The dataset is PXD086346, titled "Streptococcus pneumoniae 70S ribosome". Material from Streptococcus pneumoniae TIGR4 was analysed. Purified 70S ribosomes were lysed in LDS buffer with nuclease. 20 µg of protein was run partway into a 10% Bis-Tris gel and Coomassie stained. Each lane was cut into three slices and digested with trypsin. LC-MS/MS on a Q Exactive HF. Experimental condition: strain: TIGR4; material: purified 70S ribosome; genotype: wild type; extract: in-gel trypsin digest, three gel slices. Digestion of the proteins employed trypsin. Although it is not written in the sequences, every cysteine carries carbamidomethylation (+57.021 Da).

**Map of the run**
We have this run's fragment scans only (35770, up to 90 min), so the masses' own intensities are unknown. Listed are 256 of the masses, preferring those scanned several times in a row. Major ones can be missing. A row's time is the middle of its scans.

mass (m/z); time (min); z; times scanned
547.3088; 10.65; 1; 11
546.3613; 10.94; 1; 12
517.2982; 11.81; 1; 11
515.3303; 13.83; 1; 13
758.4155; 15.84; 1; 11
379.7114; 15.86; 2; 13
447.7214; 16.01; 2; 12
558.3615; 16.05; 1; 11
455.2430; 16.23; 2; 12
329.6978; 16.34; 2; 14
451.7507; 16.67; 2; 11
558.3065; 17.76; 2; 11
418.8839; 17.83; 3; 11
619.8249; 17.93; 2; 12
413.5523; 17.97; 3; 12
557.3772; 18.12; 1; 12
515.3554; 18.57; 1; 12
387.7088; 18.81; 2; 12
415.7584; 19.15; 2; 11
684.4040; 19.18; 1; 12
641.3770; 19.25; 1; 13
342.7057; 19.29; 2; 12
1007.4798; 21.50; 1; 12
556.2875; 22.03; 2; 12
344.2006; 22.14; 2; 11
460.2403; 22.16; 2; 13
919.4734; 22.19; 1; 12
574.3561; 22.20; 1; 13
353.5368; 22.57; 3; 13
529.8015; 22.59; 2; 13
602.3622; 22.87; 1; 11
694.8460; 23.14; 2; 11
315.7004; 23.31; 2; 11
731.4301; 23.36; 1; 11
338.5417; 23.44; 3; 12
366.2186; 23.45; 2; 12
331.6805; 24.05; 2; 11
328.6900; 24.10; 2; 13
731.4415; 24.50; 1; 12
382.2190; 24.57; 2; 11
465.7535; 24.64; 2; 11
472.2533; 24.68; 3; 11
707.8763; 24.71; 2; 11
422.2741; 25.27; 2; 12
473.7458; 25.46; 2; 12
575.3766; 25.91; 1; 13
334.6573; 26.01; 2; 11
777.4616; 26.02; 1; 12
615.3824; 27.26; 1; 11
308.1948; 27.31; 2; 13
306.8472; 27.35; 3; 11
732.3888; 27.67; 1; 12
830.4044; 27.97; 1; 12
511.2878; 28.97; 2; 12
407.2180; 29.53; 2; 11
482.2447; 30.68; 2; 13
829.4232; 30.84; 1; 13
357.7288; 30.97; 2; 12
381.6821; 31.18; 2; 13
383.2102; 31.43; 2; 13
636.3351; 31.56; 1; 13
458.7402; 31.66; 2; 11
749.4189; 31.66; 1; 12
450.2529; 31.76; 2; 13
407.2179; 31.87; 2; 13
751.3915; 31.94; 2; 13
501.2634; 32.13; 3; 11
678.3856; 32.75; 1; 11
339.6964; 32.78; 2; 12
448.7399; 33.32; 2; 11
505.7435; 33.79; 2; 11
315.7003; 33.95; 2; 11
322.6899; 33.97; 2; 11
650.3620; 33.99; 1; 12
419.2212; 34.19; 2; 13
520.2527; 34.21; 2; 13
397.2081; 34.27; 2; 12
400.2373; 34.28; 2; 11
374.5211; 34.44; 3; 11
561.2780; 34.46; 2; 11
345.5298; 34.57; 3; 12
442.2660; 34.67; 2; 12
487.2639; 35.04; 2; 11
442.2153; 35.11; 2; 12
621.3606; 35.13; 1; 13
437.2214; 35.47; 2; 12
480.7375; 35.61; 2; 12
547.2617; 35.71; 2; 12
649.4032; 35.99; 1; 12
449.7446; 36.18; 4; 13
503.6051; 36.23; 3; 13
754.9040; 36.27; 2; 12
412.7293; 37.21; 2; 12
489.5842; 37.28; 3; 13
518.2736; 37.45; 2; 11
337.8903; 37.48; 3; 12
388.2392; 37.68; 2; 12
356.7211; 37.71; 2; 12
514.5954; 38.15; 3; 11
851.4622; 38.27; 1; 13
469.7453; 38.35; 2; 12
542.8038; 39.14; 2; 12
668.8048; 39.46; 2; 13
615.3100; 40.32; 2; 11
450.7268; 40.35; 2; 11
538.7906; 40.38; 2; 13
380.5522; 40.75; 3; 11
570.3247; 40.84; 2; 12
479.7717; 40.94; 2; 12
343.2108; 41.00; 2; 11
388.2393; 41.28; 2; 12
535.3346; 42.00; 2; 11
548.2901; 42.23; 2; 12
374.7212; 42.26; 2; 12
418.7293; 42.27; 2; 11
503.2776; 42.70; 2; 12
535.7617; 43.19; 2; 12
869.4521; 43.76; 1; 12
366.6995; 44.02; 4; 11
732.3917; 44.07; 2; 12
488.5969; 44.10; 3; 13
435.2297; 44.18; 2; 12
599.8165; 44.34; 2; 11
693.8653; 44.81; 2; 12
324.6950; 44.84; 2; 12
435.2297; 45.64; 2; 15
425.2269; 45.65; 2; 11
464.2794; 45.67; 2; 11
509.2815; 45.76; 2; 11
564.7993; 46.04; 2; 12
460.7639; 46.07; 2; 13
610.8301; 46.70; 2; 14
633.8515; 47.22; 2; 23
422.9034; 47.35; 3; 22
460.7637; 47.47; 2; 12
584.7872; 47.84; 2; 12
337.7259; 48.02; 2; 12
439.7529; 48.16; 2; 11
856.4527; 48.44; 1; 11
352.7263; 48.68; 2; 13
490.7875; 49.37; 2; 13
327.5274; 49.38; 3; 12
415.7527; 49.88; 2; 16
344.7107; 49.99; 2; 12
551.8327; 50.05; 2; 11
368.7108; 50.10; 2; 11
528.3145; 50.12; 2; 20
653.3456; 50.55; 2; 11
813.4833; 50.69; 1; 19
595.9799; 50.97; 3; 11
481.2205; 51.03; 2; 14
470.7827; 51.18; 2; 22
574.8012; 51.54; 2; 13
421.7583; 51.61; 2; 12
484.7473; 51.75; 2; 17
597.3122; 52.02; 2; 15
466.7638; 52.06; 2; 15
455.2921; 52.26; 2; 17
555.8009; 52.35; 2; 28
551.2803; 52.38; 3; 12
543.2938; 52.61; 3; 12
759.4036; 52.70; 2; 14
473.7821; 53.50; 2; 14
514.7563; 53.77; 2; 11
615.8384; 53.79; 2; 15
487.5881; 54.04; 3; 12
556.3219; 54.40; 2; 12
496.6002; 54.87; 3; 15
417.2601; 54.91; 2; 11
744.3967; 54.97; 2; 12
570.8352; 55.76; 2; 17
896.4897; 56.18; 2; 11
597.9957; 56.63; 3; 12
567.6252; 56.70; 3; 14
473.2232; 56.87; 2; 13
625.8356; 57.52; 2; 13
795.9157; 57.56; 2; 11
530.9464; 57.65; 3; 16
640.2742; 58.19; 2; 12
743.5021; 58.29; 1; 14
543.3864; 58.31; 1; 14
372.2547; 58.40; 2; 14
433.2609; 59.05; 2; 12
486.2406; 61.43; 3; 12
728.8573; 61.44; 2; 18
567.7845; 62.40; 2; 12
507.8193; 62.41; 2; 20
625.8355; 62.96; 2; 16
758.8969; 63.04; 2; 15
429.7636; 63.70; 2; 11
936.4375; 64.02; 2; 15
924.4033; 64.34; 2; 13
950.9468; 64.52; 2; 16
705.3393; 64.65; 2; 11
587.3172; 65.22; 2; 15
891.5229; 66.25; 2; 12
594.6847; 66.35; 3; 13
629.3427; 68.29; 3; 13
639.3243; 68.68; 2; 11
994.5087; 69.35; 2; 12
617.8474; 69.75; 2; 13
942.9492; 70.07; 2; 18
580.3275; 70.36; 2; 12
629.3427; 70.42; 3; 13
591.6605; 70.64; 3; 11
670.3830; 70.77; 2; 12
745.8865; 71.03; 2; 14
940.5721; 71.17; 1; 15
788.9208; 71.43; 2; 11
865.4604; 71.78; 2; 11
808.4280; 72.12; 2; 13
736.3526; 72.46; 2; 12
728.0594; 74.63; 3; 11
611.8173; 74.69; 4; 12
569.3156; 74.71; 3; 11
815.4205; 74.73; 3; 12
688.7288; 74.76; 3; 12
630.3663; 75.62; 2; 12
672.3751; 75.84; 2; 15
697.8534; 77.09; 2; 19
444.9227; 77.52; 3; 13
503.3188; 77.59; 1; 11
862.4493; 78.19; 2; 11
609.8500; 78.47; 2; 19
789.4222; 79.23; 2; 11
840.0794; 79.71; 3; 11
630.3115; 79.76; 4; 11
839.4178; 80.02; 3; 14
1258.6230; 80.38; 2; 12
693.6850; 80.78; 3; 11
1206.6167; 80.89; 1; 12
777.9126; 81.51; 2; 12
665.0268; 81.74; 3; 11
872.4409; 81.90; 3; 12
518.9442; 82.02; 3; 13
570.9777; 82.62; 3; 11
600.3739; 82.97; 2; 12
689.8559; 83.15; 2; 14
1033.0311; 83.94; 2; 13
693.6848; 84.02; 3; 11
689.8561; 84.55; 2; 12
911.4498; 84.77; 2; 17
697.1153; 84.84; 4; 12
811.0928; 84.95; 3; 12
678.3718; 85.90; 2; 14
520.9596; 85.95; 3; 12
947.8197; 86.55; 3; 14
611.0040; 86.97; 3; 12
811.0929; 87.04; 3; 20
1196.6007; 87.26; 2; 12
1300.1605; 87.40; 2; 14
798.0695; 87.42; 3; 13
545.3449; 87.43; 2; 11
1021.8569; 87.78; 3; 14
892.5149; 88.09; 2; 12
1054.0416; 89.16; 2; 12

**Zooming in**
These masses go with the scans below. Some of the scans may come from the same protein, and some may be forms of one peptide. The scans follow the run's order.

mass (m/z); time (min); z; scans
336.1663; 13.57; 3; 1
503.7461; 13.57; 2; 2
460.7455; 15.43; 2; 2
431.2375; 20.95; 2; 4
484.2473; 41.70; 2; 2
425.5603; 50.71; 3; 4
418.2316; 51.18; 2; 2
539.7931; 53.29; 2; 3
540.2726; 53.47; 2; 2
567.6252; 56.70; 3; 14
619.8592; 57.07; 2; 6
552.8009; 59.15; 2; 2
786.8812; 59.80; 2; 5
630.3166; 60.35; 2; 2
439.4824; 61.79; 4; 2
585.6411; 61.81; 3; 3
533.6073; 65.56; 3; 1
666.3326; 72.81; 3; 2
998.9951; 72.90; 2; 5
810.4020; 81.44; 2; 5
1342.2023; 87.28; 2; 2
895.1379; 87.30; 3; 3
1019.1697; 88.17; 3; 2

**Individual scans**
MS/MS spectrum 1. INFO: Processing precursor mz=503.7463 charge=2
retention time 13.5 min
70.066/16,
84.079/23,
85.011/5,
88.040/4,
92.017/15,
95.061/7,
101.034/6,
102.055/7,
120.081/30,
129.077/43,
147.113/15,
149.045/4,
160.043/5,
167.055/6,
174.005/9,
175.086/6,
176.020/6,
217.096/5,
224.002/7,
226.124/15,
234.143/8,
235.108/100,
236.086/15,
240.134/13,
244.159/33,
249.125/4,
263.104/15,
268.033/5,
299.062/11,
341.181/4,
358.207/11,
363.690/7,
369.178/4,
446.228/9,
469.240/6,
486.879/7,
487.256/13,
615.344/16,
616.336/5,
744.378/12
First choice: DFEKENPK
Estimated confidence: firm, 99%
Alternative assignments: n/a
Ion assignments:
ion	m/z
Imm-P	70.066
a1	88.040
Imm-E	102.055
Imm-F	120.081
y1	147.113
a2	235.108
b2	263.104
y3-NH3	341.181
y3	358.207
y6-H2O++	363.690
y7++	446.228
y4-H2O	469.240
y4	487.256
y5	615.344
y6	744.378

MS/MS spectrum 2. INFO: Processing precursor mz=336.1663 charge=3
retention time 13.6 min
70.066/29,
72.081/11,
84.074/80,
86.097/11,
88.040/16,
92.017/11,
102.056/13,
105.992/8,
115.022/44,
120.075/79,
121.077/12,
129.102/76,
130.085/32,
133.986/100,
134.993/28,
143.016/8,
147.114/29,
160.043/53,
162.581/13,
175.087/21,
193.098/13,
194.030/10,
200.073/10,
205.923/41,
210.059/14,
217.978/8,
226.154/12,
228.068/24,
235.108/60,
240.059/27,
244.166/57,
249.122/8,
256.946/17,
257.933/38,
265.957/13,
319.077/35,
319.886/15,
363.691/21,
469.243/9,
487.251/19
First choice: DFEKENPK
Estimated confidence: good, 90%
Alternative assignments: n/a
Ion assignments:
ion	m/z
Imm-P	70.066
a1	88.040
Imm-E	102.056
y1-H2O	129.102
y1-NH3	130.085
y1	147.114
y2-H2O	226.154
a2	235.108
y2	244.166
y6-H2O++	363.691
y4-H2O	469.243
y4	487.251

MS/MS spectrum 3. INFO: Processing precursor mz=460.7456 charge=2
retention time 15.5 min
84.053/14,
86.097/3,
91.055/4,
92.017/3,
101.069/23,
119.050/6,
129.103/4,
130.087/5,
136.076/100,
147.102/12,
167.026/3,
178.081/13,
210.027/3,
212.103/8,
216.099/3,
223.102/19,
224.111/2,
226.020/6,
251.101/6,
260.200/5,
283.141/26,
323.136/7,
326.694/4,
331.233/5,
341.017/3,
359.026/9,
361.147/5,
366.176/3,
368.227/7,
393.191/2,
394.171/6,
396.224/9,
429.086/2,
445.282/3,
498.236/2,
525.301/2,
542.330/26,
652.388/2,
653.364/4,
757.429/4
First choice: YSQPNAIK
Estimated confidence: firm, 99%
Alternative assignments: n/a
Ion assignments:
ion	m/z
Imm-L/I	86.097
y1-H2O	129.103
y1-NH3	130.087
Imm-Y	136.076
internal PN	212.103
internal SQ	216.099
b2	251.101
y2	260.200
internal PNA	283.141
y3	331.233
b3-H2O	361.147
internal PNAI	396.224
y4	445.282
y5-NH3	525.301
y5	542.330
y6-NH3	653.364
y7	757.429

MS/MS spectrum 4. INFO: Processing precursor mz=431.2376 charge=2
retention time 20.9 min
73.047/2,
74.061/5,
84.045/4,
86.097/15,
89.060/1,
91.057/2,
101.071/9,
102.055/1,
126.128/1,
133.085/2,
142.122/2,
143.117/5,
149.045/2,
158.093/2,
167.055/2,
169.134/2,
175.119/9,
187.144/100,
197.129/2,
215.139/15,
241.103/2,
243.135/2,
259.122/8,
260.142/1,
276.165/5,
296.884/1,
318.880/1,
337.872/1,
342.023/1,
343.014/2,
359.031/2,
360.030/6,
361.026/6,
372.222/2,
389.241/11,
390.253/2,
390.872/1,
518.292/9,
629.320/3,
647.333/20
First choice: TLEEITR
Estimated confidence: firm, 99%
Alternative assignments: n/a
Ion assignments:
ion	m/z
a1	74.061
Imm-E-H2O	84.045
Imm-L/I	86.097
Imm-E	102.055
y1-NH3	158.093
y1	175.119
a2	187.144
b2-H2O	197.129
b2	215.139
internal LE	243.135
y2	276.165
y3-NH3	372.222
y4	518.292
y5-H2O	629.320
y5	647.333

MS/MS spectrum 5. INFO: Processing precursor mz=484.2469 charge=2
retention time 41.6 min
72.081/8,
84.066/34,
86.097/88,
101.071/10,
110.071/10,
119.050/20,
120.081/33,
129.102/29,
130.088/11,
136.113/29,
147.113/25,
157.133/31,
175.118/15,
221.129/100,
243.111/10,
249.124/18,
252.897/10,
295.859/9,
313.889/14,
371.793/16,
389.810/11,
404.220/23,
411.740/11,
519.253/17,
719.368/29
First choice: TFSLDTQR
Estimated confidence: good, 95%
Alternative assignments: n/a
Ion assignments:
ion	m/z
Imm-L/I	86.097
Imm-Q	101.071
Imm-F	120.081
y1	175.118
a2	221.129
b2	249.124
y3	404.220
y4	519.253
y6	719.368

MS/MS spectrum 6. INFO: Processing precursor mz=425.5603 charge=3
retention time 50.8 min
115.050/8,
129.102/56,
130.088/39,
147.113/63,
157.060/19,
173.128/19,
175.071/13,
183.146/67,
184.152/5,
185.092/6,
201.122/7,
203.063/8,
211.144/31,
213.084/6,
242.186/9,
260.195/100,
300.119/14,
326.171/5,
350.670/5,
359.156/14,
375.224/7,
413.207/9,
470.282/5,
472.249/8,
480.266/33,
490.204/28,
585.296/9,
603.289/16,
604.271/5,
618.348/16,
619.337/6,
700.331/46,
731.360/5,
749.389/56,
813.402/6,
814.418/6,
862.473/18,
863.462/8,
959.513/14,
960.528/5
First choice: LSDPIMKDDIK
Estimated confidence: firm, 99%
Alternative assignments: n/a
Ion assignments:
ion	m/z
y1-H2O	129.102
y1-NH3	130.088
y1	147.113
a2	173.128
b2	201.122
internal PI	211.144
y2-H2O	242.186
y2	260.195
internal SDP	300.119
internal DPI	326.171
internal KDD	359.156
y3	375.224
b4	413.207
internal PIMK	470.282
y4-H2O	472.249
y8++	480.266
y5	618.348
internal PIMKDD	700.331
y6	749.389
y7	862.473
y8	959.513

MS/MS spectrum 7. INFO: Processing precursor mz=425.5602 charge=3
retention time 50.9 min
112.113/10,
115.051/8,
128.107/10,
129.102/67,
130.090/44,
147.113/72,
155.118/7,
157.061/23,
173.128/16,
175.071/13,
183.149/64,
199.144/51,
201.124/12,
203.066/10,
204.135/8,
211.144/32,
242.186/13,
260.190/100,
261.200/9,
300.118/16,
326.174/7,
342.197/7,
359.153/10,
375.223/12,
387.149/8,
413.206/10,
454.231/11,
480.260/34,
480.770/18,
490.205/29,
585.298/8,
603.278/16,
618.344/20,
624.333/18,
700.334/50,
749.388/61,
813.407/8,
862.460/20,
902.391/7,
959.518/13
The same precursor as scan 6 and at about the same time. Shared peaks include that scan's b4, y1, y3, y5, y6, y7, y8 and y8++.
First choice: LSDPIMKDDIK
Estimated confidence: firm, 99%
Alternative assignments: n/a
Ion assignments:
ion	m/z
y1-H2O	129.102
y1	147.113
a2	173.128
b2	201.124
y2-H2O	242.186
internal SDP	300.118
internal KDD	359.153
y3	375.223
b4	413.206
y8++	480.260
y5	618.344
internal PIMKDD	700.334
y6	749.388
y7	862.460
y8	959.518

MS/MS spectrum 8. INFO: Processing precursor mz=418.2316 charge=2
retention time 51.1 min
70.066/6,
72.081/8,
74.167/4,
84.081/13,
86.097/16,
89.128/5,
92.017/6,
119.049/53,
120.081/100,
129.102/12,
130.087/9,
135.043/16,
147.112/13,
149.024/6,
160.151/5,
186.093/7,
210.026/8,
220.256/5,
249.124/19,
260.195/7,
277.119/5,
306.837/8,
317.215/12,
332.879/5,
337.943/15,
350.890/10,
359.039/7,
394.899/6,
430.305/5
First choice: FEELGLK
Estimated confidence: firm, 98%
Alternative assignments: n/a
Ion assignments:
ion	m/z
Imm-K-NH3	84.081
Imm-L/I	86.097
Imm-F	120.081
y1-H2O	129.102
y1-NH3	130.087
y1	147.112
a2	249.124
y2	260.195
b2	277.119
y3	317.215
y4	430.305

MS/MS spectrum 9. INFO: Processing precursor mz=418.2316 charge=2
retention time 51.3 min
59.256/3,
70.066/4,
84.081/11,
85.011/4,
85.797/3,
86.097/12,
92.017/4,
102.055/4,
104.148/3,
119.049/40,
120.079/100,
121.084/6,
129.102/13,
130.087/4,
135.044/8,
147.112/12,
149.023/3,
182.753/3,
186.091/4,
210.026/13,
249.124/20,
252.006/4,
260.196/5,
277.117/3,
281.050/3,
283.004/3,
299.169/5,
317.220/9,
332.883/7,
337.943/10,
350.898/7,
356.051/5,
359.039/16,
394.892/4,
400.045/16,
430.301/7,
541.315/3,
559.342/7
Same precursor as scan 8 and at about the same time. The peaks in common include scan 8's b2, y1, y2, y3 and y4.
First choice: FEELGLK
Estimated confidence: firm, 99%
Alternative assignments: n/a
Ion assignments:
ion	m/z
Imm-K-NH3	84.081
Imm-L/I	86.097
Imm-E	102.055
Imm-F	120.079
Imm-F iso1	121.084
y1-H2O	129.102
y1-NH3	130.087
y1	147.112
a2	249.124
y2	260.196
b2	277.117
y3	317.220
y4	430.301
y5	559.342

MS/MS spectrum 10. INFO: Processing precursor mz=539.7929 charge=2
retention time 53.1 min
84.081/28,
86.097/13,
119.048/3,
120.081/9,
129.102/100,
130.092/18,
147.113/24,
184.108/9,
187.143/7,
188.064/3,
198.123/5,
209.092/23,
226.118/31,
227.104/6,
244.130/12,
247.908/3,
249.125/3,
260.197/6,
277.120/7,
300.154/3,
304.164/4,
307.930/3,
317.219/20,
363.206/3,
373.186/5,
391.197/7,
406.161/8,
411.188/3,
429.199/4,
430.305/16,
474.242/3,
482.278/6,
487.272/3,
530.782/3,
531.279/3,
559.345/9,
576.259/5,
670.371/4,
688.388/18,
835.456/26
Compared with scan 8, the neutral mass is about 243.12 Da heavier. Recurring here: that scan's y1, y2, y3 and y4.
First choice: DKFEELGLK
Estimated confidence: firm, 99%
Alternative assignments: n/a
Ion assignments:
ion	m/z
Imm-K-NH3	84.081
Imm-L/I	86.097
Imm-F	120.081
y1-H2O	129.102
y1	147.113
b2-H2O	226.118
b2-NH3	227.104
b2	244.130
internal FE-CO	249.125
y2	260.197
internal FE	277.120
internal ELG	300.154
y3	317.219
a3	363.206
b3-H2O	373.186
b3	391.197
internal FEE	406.161
internal EELG	429.199
y4	430.305
y8++	482.278
parent-H2O++	530.782
parent-NH3++	531.279
y5	559.345
y6-H2O	670.371
y6	688.388
y7	835.456

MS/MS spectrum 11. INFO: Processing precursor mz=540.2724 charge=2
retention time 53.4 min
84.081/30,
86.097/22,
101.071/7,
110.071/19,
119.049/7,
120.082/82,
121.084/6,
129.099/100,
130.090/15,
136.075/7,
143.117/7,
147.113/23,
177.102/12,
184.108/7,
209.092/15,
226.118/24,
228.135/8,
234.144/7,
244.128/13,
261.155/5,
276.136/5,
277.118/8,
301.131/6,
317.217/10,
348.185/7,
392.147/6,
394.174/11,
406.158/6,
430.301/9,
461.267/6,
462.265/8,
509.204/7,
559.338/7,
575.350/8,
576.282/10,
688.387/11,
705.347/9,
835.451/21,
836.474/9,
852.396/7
First choice: AGVFEDLSNK
Estimated confidence: firm, 99%
Alternative assignments: n/a
Ion assignments:
ion	m/z
Imm-K-NH3	84.081
Imm-L/I	86.097
a2	101.071
Imm-F	120.082
Imm-F iso1	121.084
y1	147.113
b3	228.135
y2-NH3	244.128
y2	261.155
y3	348.185
y4	461.267
y6	705.347
y7	852.396
Probable co-eluting peptide: DKFEELGLK (2+, m/z 539.79): y3 317.217, y4 430.301, y5 559.338, y6 688.387, y7 835.451

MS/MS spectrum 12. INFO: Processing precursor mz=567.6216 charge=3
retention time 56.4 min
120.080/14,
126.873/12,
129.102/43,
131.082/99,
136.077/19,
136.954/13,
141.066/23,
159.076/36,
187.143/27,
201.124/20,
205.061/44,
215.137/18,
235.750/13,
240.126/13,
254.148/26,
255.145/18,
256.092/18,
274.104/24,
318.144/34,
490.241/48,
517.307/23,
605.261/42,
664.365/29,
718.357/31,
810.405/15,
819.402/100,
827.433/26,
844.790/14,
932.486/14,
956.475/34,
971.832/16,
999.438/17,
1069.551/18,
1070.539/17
First choice: SADGTVTIEYFNQKK
Estimated confidence: firm, 99%
Alternative assignments: n/a
Ion assignments:
ion	m/z
Imm-F	120.080
y1-H2O	129.102
a2	131.082
Imm-Y	136.077
b2-H2O	141.066
b2	159.076
b3-H2O	256.092
b3	274.104
y4	517.307
y5	664.365
y6-NH3	810.405
y6	827.433
y7	956.475
y8	1069.551

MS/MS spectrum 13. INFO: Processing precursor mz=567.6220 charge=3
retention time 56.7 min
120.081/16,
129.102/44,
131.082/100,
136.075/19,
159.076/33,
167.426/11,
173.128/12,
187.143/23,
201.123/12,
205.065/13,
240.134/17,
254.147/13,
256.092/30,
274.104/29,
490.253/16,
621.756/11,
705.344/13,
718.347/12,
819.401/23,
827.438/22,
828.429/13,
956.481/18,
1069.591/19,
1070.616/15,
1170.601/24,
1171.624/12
Same precursor as scan 12 and at about the same time. Shared peaks include scan 12's b2, b3, y6 and y7.
First choice: SADGTVTIEYFNQKK
Estimated confidence: good, 90%
Alternative assignments: n/a
Ion assignments:
ion	m/z
Imm-F	120.081
y1-H2O	129.102
a2	131.082
Imm-Y	136.075
b2	159.076
internal TV-CO	173.128
internal TV	201.123
b3-H2O	256.092
b3	274.104
y6	827.438
y7	956.481
y9	1170.601

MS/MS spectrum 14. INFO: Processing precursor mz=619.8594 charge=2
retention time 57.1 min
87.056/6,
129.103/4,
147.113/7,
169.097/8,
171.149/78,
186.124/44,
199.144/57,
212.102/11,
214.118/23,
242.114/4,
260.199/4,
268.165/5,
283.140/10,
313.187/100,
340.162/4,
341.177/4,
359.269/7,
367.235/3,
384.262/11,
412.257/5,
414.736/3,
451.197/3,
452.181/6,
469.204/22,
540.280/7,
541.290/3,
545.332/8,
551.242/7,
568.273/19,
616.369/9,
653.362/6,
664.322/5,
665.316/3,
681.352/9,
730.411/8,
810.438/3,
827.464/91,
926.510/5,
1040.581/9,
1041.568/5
First choice: VVNVPNAGEVLK
Estimated confidence: firm, 99%
Alternative assignments: n/a
Ion assignments:
ion	m/z
Imm-N	87.056
y1-H2O	129.103
y1	147.113
a2	171.149
internal VN-CO	186.124
b2	199.144
internal PN	212.102
internal VN	214.118
y2	260.199
internal PNA	283.140
b3	313.187
internal PNAG	340.162
y3	359.269
a4	384.262
b4	412.257
internal PNAGE	469.204
y5	545.332
internal PNAGEV	568.273
y6	616.369
y7	730.411
y8-NH3	810.438
y8	827.464
y10	1040.581

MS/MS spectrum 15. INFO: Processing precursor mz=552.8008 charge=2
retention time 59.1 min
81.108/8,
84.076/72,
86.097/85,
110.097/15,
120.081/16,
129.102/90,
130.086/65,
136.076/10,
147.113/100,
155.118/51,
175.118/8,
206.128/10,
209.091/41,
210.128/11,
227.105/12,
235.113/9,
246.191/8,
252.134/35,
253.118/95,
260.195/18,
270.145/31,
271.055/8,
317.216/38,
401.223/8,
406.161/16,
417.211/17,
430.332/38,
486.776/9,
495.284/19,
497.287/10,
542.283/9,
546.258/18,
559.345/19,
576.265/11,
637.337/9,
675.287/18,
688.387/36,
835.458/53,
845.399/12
Compared with scan 10, the neutral mass is about 26.02 Da heavier. Shared peaks include scan 10's y1, y2, y3, y5, y6 and y7. Moved by the same mass: scan 10's b2 to 270.145, b3 to 417.211.
First choice: (+26)-DKFEELGLK
Estimated confidence: good, 90%
Alternative assignments: n/a
Ion assignments:
ion	m/z
Imm-L/I	86.097
Imm-F	120.081
y1-H2O	129.102
y1-NH3	130.086
y1	147.113
b2-H2O	252.134
b2-NH3	253.118
y2	260.195
b2	270.145
y3	317.216
internal FEE	406.161
b3	417.211
b4	546.258
y5	559.345
b5	675.287
y6	688.387
y7	835.458
b7	845.399

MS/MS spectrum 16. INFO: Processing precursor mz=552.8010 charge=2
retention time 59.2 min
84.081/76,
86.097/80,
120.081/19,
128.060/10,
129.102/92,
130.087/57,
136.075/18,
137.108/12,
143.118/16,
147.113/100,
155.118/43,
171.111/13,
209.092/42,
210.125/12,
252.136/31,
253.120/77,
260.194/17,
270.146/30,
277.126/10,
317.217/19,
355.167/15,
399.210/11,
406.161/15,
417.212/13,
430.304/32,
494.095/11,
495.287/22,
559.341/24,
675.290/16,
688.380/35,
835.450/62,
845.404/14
Same precursor as scan 15 and at about the same time. Shared peaks include scan 15's b5, b7, y1, y2, y3, y5, y6 and y7.
First choice: (+26)-DKFEELGLK
Estimated confidence: good, 90%
Alternative assignments: n/a
Ion assignments:
ion	m/z
Imm-K-NH3	84.081
Imm-L/I	86.097
Imm-F	120.081
y1-H2O	129.102
y1-NH3	130.087
internal LG-CO	143.118
y1	147.113
internal LG	171.111
b2-H2O	252.136
b2-NH3	253.120
y2	260.194
b2	270.146
y3	317.217
b3-H2O	399.210
internal FEE	406.161
b3	417.212
y4	430.304
y5	559.341
b5	675.290
y6	688.380
y7	835.450
b7	845.404

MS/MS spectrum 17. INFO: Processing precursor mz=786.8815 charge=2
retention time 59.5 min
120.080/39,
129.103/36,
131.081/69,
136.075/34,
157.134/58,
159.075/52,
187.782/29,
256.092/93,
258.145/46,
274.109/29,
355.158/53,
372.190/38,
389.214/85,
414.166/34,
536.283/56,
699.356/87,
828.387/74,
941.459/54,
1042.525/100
Compared with scan 12, this peptide measures about 128.09 Da lighter. Shared peaks include scan 12's b2. Moved by the same mass: that scan's y4 to 389.214 (y3 here), y5 to 536.283 (y4 here), y7 to 828.387 (y6 here), y8 to 941.459 (y7 here).
First choice: SADGTVTIEYFNQK
Estimated confidence: firm, 99%
Alternative assignments: n/a
Ion assignments:
ion	m/z
Imm-F	120.080
y1-H2O	129.103
a2	131.081
Imm-Y	136.075
b2	159.075
b3-H2O	256.092
y2-NH3	258.145
y3-NH3	372.190
y3	389.214
b5-H2O	414.166
y4	536.283
y5	699.356
y6	828.387
y7	941.459
y8	1042.525

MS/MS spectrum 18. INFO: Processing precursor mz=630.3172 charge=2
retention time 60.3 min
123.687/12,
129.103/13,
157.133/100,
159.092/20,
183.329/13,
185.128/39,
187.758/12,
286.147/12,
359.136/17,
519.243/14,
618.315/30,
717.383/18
First choice: ALGDWVVNEEK
Estimated confidence: good, 90%
Alternative assignments: n/a
Ion assignments:
ion	m/z
y1-H2O	129.103
a2	157.133
Imm-W	159.092
b2	185.128
internal GDW	359.136
y4	519.243
y5	618.315
y6	717.383

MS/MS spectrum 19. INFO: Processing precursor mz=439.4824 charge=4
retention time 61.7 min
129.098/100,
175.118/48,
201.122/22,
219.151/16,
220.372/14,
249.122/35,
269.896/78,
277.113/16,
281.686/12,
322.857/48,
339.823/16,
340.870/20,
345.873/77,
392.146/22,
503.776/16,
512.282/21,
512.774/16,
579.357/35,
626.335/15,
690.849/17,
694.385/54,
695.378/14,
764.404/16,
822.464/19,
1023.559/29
First choice: AGVFEDLSNKDYLKR
Estimated confidence: firm, 99%
Alternative assignments: n/a
Ion assignments:
ion	m/z
y1	175.118
internal FED	392.146
y8-NH3++	503.776
y8++	512.282
y4	579.357
y10++	626.335
y11++	690.849
y5	694.385
y12++	764.404
y8	1023.559

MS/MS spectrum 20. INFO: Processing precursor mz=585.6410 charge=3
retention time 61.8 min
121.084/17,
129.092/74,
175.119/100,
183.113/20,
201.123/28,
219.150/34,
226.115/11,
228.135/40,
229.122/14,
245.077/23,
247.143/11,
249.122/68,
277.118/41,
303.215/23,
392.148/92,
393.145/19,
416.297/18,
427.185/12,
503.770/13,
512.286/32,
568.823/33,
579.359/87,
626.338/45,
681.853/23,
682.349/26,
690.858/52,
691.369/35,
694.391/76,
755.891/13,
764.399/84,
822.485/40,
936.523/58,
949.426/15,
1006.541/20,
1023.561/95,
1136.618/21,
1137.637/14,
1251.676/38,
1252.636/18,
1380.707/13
The same neutral mass as scan 19, in a different charge state and at about the same time. Shared peaks include that scan's y1, y4, y5, y8, y8++, y10++, y11++ and y12++.
First choice: AGVFEDLSNKDYLKR
Estimated confidence: firm, 99%
Alternative assignments: n/a
Ion assignments:
ion	m/z
y1	175.119
internal LS-H2O	183.113
internal LS	201.123
internal VF-CO	219.150
b3	228.135
internal ED	245.077
internal VF	247.143
internal FE-CO	249.122
internal FE	277.118
y2	303.215
internal FED	392.148
y3	416.297
y8-NH3++	503.770
y8++	512.286
y9++	568.823
y4	579.359
y10++	626.338
y11-H2O++	681.853
y11-NH3++	682.349
y11++	690.858
y5	694.391
y12-NH3++	755.891
y12++	764.399
y6	822.485
y7	936.523
y8-NH3	1006.541
y8	1023.561
y10	1251.676
y11	1380.707

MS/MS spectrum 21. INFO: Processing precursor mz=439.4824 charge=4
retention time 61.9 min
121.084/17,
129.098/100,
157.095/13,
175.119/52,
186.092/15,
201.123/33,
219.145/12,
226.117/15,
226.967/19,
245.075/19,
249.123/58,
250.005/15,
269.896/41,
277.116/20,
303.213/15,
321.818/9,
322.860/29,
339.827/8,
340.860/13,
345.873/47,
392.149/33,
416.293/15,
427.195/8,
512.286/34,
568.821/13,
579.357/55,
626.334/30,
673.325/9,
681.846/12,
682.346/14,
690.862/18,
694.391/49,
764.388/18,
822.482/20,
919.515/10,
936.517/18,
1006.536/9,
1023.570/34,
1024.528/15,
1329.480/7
The same precursor as scan 19 and at about the same time. The peaks in common include scan 19's y1, y4, y5, y8, y8++, y10++, y11++ and y12++.
First choice: AGVFEDLSNKDYLKR
Estimated confidence: firm, 99%
Alternative assignments: n/a
Ion assignments:
ion	m/z
internal GV	157.095
y1	175.119
internal LS	201.123
internal ED	245.075
internal FE-CO	249.123
internal FE	277.116
y2	303.213
y3	416.293
y8++	512.286
y9++	568.821
y4	579.357
y10++	626.334
y11-H2O++	681.846
y11-NH3++	682.346
y11++	690.862
y5	694.391
y12++	764.388
y6	822.482
y7-NH3	919.515
y7	936.517
y8-NH3	1006.536
y8	1023.570

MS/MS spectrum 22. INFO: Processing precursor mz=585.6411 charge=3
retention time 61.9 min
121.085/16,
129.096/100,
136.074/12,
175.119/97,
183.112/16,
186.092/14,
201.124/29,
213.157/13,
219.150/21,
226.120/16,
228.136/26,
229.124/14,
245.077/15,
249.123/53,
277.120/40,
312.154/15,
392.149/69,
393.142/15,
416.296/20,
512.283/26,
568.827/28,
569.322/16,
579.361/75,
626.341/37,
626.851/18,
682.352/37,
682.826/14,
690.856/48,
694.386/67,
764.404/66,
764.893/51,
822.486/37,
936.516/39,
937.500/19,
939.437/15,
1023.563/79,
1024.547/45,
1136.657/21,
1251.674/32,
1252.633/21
The same precursor as scan 20 and at about the same time. Recurring here: that scan's y7, y8, y8++, y9++, y10, y10++, y11++ and y12++.
First choice: AGVFEDLSNKDYLKR
Estimated confidence: firm, 99%
Alternative assignments: n/a
Ion assignments:
ion	m/z
Imm-Y	136.074
y1	175.119
internal LS-H2O	183.112
internal LS	201.124
b3	228.136
internal ED	245.077
internal FE-CO	249.123
internal FE	277.120
internal FED	392.149
y3	416.296
y8++	512.283
y9++	568.827
y4	579.361
y10++	626.341
y11-NH3++	682.352
y11++	690.856
y5	694.386
y12++	764.404
y6	822.486
y7	936.516
y8	1023.563
y9	1136.657
y10	1251.674

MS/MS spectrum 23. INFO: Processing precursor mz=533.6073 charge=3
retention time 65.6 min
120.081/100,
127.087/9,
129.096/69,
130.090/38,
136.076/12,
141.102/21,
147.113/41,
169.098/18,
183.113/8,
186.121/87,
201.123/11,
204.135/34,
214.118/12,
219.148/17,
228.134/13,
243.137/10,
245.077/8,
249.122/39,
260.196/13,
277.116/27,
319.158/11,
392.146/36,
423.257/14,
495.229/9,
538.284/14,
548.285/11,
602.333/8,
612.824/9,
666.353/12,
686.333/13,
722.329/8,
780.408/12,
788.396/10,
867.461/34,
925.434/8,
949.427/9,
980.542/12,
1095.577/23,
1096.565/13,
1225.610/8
Against scan 19, this peptide measures about 156.10 Da lighter. Moved by the same mass, divided by the ion's charge: scan 19's y4 to 423.257 (y3 here), y5 to 538.284 (y4 here), y8 to 867.461 (y7 here), y10++ to 548.285 (y9++ here).
First choice: AGVFEDLSNKDYLK
Estimated confidence: firm, 99%
Alternative assignments: n/a
Ion assignments:
ion	m/z
Imm-F	120.081
Imm-Y	136.076
y1	147.113
b3	228.134
y2	260.196
internal FED	392.146
y3	423.257
y4	538.284
y9++	548.285
y11++	686.333
y7	867.461
y8	980.542
y9	1095.577

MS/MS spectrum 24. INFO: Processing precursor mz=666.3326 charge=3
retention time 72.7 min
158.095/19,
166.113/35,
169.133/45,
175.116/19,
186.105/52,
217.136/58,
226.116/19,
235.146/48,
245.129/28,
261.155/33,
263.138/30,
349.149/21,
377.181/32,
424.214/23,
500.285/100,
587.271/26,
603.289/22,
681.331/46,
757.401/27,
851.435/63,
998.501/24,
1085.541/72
First choice: VYNVPFTANAYGIYYNK
Estimated confidence: good, 90%
Alternative assignments: n/a
Ion assignments:
ion	m/z
a2	235.146
b2-H2O	245.129
y2	261.155
b2	263.138
internal NAY	349.149
b3	377.181
y3	424.214
y4	587.271
y6	757.401

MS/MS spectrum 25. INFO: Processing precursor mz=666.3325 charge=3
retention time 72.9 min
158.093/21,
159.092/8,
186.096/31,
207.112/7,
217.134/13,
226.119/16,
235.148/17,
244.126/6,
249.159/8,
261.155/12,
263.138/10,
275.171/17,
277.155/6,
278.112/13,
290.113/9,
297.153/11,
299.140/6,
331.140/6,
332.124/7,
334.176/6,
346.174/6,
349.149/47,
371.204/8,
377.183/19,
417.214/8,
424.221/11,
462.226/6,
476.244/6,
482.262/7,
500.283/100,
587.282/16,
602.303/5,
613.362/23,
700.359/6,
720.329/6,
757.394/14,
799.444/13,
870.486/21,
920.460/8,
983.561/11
Same precursor as scan 24 and at about the same time. The peaks in common include that scan's b2, b3, y2, y3, y4 and y6.
First choice: VYNVPFTANAYGIYYNK
Estimated confidence: firm, 99%
Alternative assignments: n/a
Ion assignments:
ion	m/z
a2	235.148
y2-NH3	244.126
y2	261.155
b2	263.138
internal YGI	334.176
internal PFT	346.174
b3	377.183
internal PFTA	417.214
y3	424.221
b4	476.244
y4	587.282
y5	700.359
y6	757.394
y7	920.460
Probable co-eluting peptide: NAYLAWLPQAGK (2+, m/z 666.36): y3 275.171, b3 349.149, y5 500.283, y7 799.444, y8 870.486, y9 983.561

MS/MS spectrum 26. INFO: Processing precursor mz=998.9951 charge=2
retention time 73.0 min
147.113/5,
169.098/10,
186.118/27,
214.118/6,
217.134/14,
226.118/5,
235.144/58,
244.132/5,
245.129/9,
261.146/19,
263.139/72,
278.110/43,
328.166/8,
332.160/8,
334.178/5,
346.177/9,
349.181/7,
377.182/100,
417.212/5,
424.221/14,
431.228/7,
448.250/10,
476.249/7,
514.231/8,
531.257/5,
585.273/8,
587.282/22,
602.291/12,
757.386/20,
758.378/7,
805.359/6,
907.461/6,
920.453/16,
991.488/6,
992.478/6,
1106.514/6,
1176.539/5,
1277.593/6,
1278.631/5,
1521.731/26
Same neutral mass as scan 25, at another charge and at about the same time. Recurring here: that scan's b2, b3, b4, y3, y4, y6 and y7.
First choice: VYNVPFTANAYGIYYNK
Estimated confidence: firm, 99%
Alternative assignments: n/a
Ion assignments:
ion	m/z
y1	147.113
internal NV	214.118
a2	235.144
y2-NH3	244.132
b2-H2O	245.129
b2	263.139
internal PFT-H2O	328.166
internal YGI	334.178
internal PFT	346.177
a3	349.181
b3	377.182
internal PFTA	417.212
y3	424.221
b4	476.249
internal PFTAN	531.257
y4	587.282
internal PFTANA	602.291
y6	757.386
y7	920.453
y8	991.488
y13	1521.731

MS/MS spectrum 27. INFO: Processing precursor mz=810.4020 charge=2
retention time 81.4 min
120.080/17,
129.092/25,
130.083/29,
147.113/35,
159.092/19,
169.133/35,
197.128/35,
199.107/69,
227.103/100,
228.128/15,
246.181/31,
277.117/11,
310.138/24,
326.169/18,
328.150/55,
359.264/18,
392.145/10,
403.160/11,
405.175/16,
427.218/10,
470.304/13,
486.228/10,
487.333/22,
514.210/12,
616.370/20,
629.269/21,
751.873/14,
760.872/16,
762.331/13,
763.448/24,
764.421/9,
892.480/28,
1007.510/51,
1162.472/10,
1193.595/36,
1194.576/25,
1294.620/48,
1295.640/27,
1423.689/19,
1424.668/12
First choice: VPETWDEFEQLVK
Estimated confidence: firm, 99%
Alternative assignments: n/a
Ion assignments:
ion	m/z
Imm-F	120.080
y1	147.113
Imm-W	159.092
a2	169.133
b2	197.128
internal PE-CO	199.107
internal PE	227.103
y2	246.181
internal EF	277.117
internal PET-H2O	310.138
b3	326.169
internal PET	328.150
y3	359.264
internal DEF	392.145
internal TWD	403.160
internal FEQ	405.175
b4	427.218
y4-NH3	470.304
y4	487.333
y5	616.370
y12-H2O++	751.873
y12++	760.872
y6	763.448
y7	892.480
y8	1007.510
y9	1193.595
y10	1294.620
y11	1423.689

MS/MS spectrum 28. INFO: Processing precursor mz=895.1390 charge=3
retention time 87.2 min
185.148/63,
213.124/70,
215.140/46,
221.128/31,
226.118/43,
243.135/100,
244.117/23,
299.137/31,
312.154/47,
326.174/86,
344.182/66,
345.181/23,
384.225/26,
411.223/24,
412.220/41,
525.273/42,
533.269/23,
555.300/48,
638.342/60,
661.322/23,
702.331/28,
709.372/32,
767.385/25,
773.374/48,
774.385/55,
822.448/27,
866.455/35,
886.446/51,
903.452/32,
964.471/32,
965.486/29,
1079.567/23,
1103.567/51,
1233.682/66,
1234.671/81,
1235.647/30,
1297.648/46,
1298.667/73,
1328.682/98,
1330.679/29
First choice: VLAGDVPDVVNIYPQSIELQEWAK
Estimated confidence: good, 90%
Alternative assignments: n/a
Ion assignments:
ion	m/z
internal DVP	312.154
internal VPDV	411.223
y4	533.269
y5	661.322
b8	767.385
b9	866.455
y7	903.452
b11	1079.567
y9	1103.567
y11	1328.682

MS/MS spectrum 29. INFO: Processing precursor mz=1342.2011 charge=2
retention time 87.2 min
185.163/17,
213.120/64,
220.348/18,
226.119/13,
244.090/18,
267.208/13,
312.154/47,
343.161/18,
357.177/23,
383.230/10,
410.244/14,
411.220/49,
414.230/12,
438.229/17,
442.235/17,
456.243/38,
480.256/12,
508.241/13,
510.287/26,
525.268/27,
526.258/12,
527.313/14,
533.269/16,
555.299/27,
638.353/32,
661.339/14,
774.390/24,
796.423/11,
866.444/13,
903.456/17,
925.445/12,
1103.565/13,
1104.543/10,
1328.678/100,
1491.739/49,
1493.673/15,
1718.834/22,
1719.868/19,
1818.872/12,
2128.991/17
Same neutral mass as scan 28, at another charge and at about the same time. Shared peaks include that scan's y4, y7, y9 and y11.
First choice: VLAGDVPDVVNIYPQSIELQEWAK
Estimated confidence: good, 90%
Alternative assignments: n/a
Ion assignments:
ion	m/z
a2	185.163
internal AGD	244.090
internal DVP	312.154
internal AGDV	343.161
internal LAGD	357.177
internal VPDV	411.220
b5-H2O	438.229
b5	456.243
internal PDVVN	525.268
y4	533.269
y7	903.456
y9	1103.565
y11	1328.678
y12	1491.739

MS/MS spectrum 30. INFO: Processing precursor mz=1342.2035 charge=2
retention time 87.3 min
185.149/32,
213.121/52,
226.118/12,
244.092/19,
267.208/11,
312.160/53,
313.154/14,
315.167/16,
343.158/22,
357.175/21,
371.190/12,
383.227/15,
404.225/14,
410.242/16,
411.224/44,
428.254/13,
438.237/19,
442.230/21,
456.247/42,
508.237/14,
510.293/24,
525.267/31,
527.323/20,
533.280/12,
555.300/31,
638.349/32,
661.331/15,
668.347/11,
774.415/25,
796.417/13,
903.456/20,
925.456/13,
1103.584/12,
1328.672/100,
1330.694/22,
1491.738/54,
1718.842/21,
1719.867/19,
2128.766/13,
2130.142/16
Same neutral mass as scan 28, in a different charge state and at about the same time. Shared peaks include that scan's y4, y5, y7, y9 and y11.
First choice: VLAGDVPDVVNIYPQSIELQEWAK
Estimated confidence: good, 90%
Alternative assignments: n/a
Ion assignments:
ion	m/z
internal AGD	244.092
internal AGDV	343.158
internal LAGD	357.175
internal ELQ	371.190
y3	404.225
internal VPDV	411.224
b5-H2O	438.237
b5	456.247
internal PDVVN	525.267
y4	533.280
internal PDVVNI	638.349
y5	661.331
y6	774.415
y7	903.456
y9	1103.584
y11	1328.672
y12	1491.738
y14	1718.842

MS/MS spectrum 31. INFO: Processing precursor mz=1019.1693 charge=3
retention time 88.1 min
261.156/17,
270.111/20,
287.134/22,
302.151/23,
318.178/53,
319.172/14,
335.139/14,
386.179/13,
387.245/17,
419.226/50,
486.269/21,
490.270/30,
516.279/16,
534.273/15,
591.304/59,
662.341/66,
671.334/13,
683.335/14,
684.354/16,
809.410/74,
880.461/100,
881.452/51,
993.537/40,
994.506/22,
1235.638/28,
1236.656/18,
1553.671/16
First choice: GQTPFGIAGADAWTLNGYNQLAFATATGGGK
Estimated confidence: good, 90%
Alternative assignments: n/a
Ion assignments:
ion	m/z
y3	261.156
b3-NH3	270.111
b3	287.134
internal PFG	302.151
y4	318.178
y5	419.226
internal PFGIA	486.269
y6	490.270
y7	591.304
y8	662.341
y9	809.410
y10	880.461
y11	993.537
y13	1235.638

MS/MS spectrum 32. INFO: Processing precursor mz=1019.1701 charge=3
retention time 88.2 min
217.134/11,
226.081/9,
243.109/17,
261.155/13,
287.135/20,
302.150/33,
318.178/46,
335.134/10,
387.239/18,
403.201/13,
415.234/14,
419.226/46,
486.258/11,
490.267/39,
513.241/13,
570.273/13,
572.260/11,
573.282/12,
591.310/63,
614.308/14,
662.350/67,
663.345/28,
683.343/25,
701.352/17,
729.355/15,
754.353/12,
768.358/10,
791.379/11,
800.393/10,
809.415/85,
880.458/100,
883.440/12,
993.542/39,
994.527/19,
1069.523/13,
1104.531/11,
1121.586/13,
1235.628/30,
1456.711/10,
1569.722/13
The same precursor as scan 31 and at about the same time. Recurring here: scan 31's y5, y6, y7, y8, y9, y10, y11 and y13.
First choice: GQTPFGIAGADAWTLNGYNQLAFATATGGGK
Estimated confidence: good, 90%
Alternative assignments: n/a
Ion assignments:
ion	m/z
internal NQ	243.109
y3	261.155
b3	287.135
internal PFG	302.150
y4	318.178
internal NGY	335.134
internal TPFG	403.201
internal PFGI	415.234
y5	419.226
y6	490.267
b5-H2O	513.241
b6-H2O	570.273
y7	591.310
y8	662.350
b7-H2O	683.343
b7	701.352
y9	809.415
y10	880.458
b10-NH3	883.440
y11	993.542
y21-H2O++	1069.523
y12	1121.586
y13	1235.628

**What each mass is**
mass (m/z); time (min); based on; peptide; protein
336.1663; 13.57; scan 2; DFEKENPK; agaN
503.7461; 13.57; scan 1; DFEKENPK; agaN
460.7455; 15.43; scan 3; YSQPNAIK; agaN
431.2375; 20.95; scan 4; TLEEITR; agaN
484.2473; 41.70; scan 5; TFSLDTQR; agaN
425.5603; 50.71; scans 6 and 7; LSDPIMKDDIK; agaN
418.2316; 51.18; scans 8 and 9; FEELGLK; agaN
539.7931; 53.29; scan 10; DKFEELGLK; agaN
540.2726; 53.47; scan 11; AGVFEDLSNK; agaN
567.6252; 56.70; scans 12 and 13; SADGTVTIEYFNQKK; agaN
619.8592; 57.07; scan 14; VVNVPNAGEVLK; agaN
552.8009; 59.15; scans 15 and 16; (+26)-DKFEELGLK; agaN
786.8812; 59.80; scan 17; SADGTVTIEYFNQK; agaN
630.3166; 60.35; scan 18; ALGDWVVNEEK; agaN
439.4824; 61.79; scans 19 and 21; AGVFEDLSNKDYLKR; agaN
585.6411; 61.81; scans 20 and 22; AGVFEDLSNKDYLKR; agaN
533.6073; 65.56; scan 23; AGVFEDLSNKDYLK; agaN
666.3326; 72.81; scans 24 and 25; VYNVPFTANAYGIYYNK; agaN
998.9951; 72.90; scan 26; VYNVPFTANAYGIYYNK; agaN
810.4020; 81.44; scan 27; VPETWDEFEQLVK; agaN
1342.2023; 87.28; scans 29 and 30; VLAGDVPDVVNIYPQSIELQEWAK; agaN
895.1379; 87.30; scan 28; VLAGDVPDVVNIYPQSIELQEWAK; agaN
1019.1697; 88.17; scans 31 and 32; GQTPFGIAGADAWTLNGYNQLAFATATGGGK; agaN

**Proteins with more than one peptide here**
- Scans 1, 2, 3, 4, 5, 6, 7, 8, 9, 10, 11, 12, 13, 14, 15, 16, 17, 18, 19, 20, 21, 22, 23, 24, 25, 26, 27, 28, 29, 30, 31 and 32: 18 peptides of alpha-galactosidase (agaN, A0A0U0PRI9). These scans cover residues 63-70, 373-383, 556-570, 575-589, 594-605, 608-646, 661-699, 705-735 and 743-761 of its 946 residues.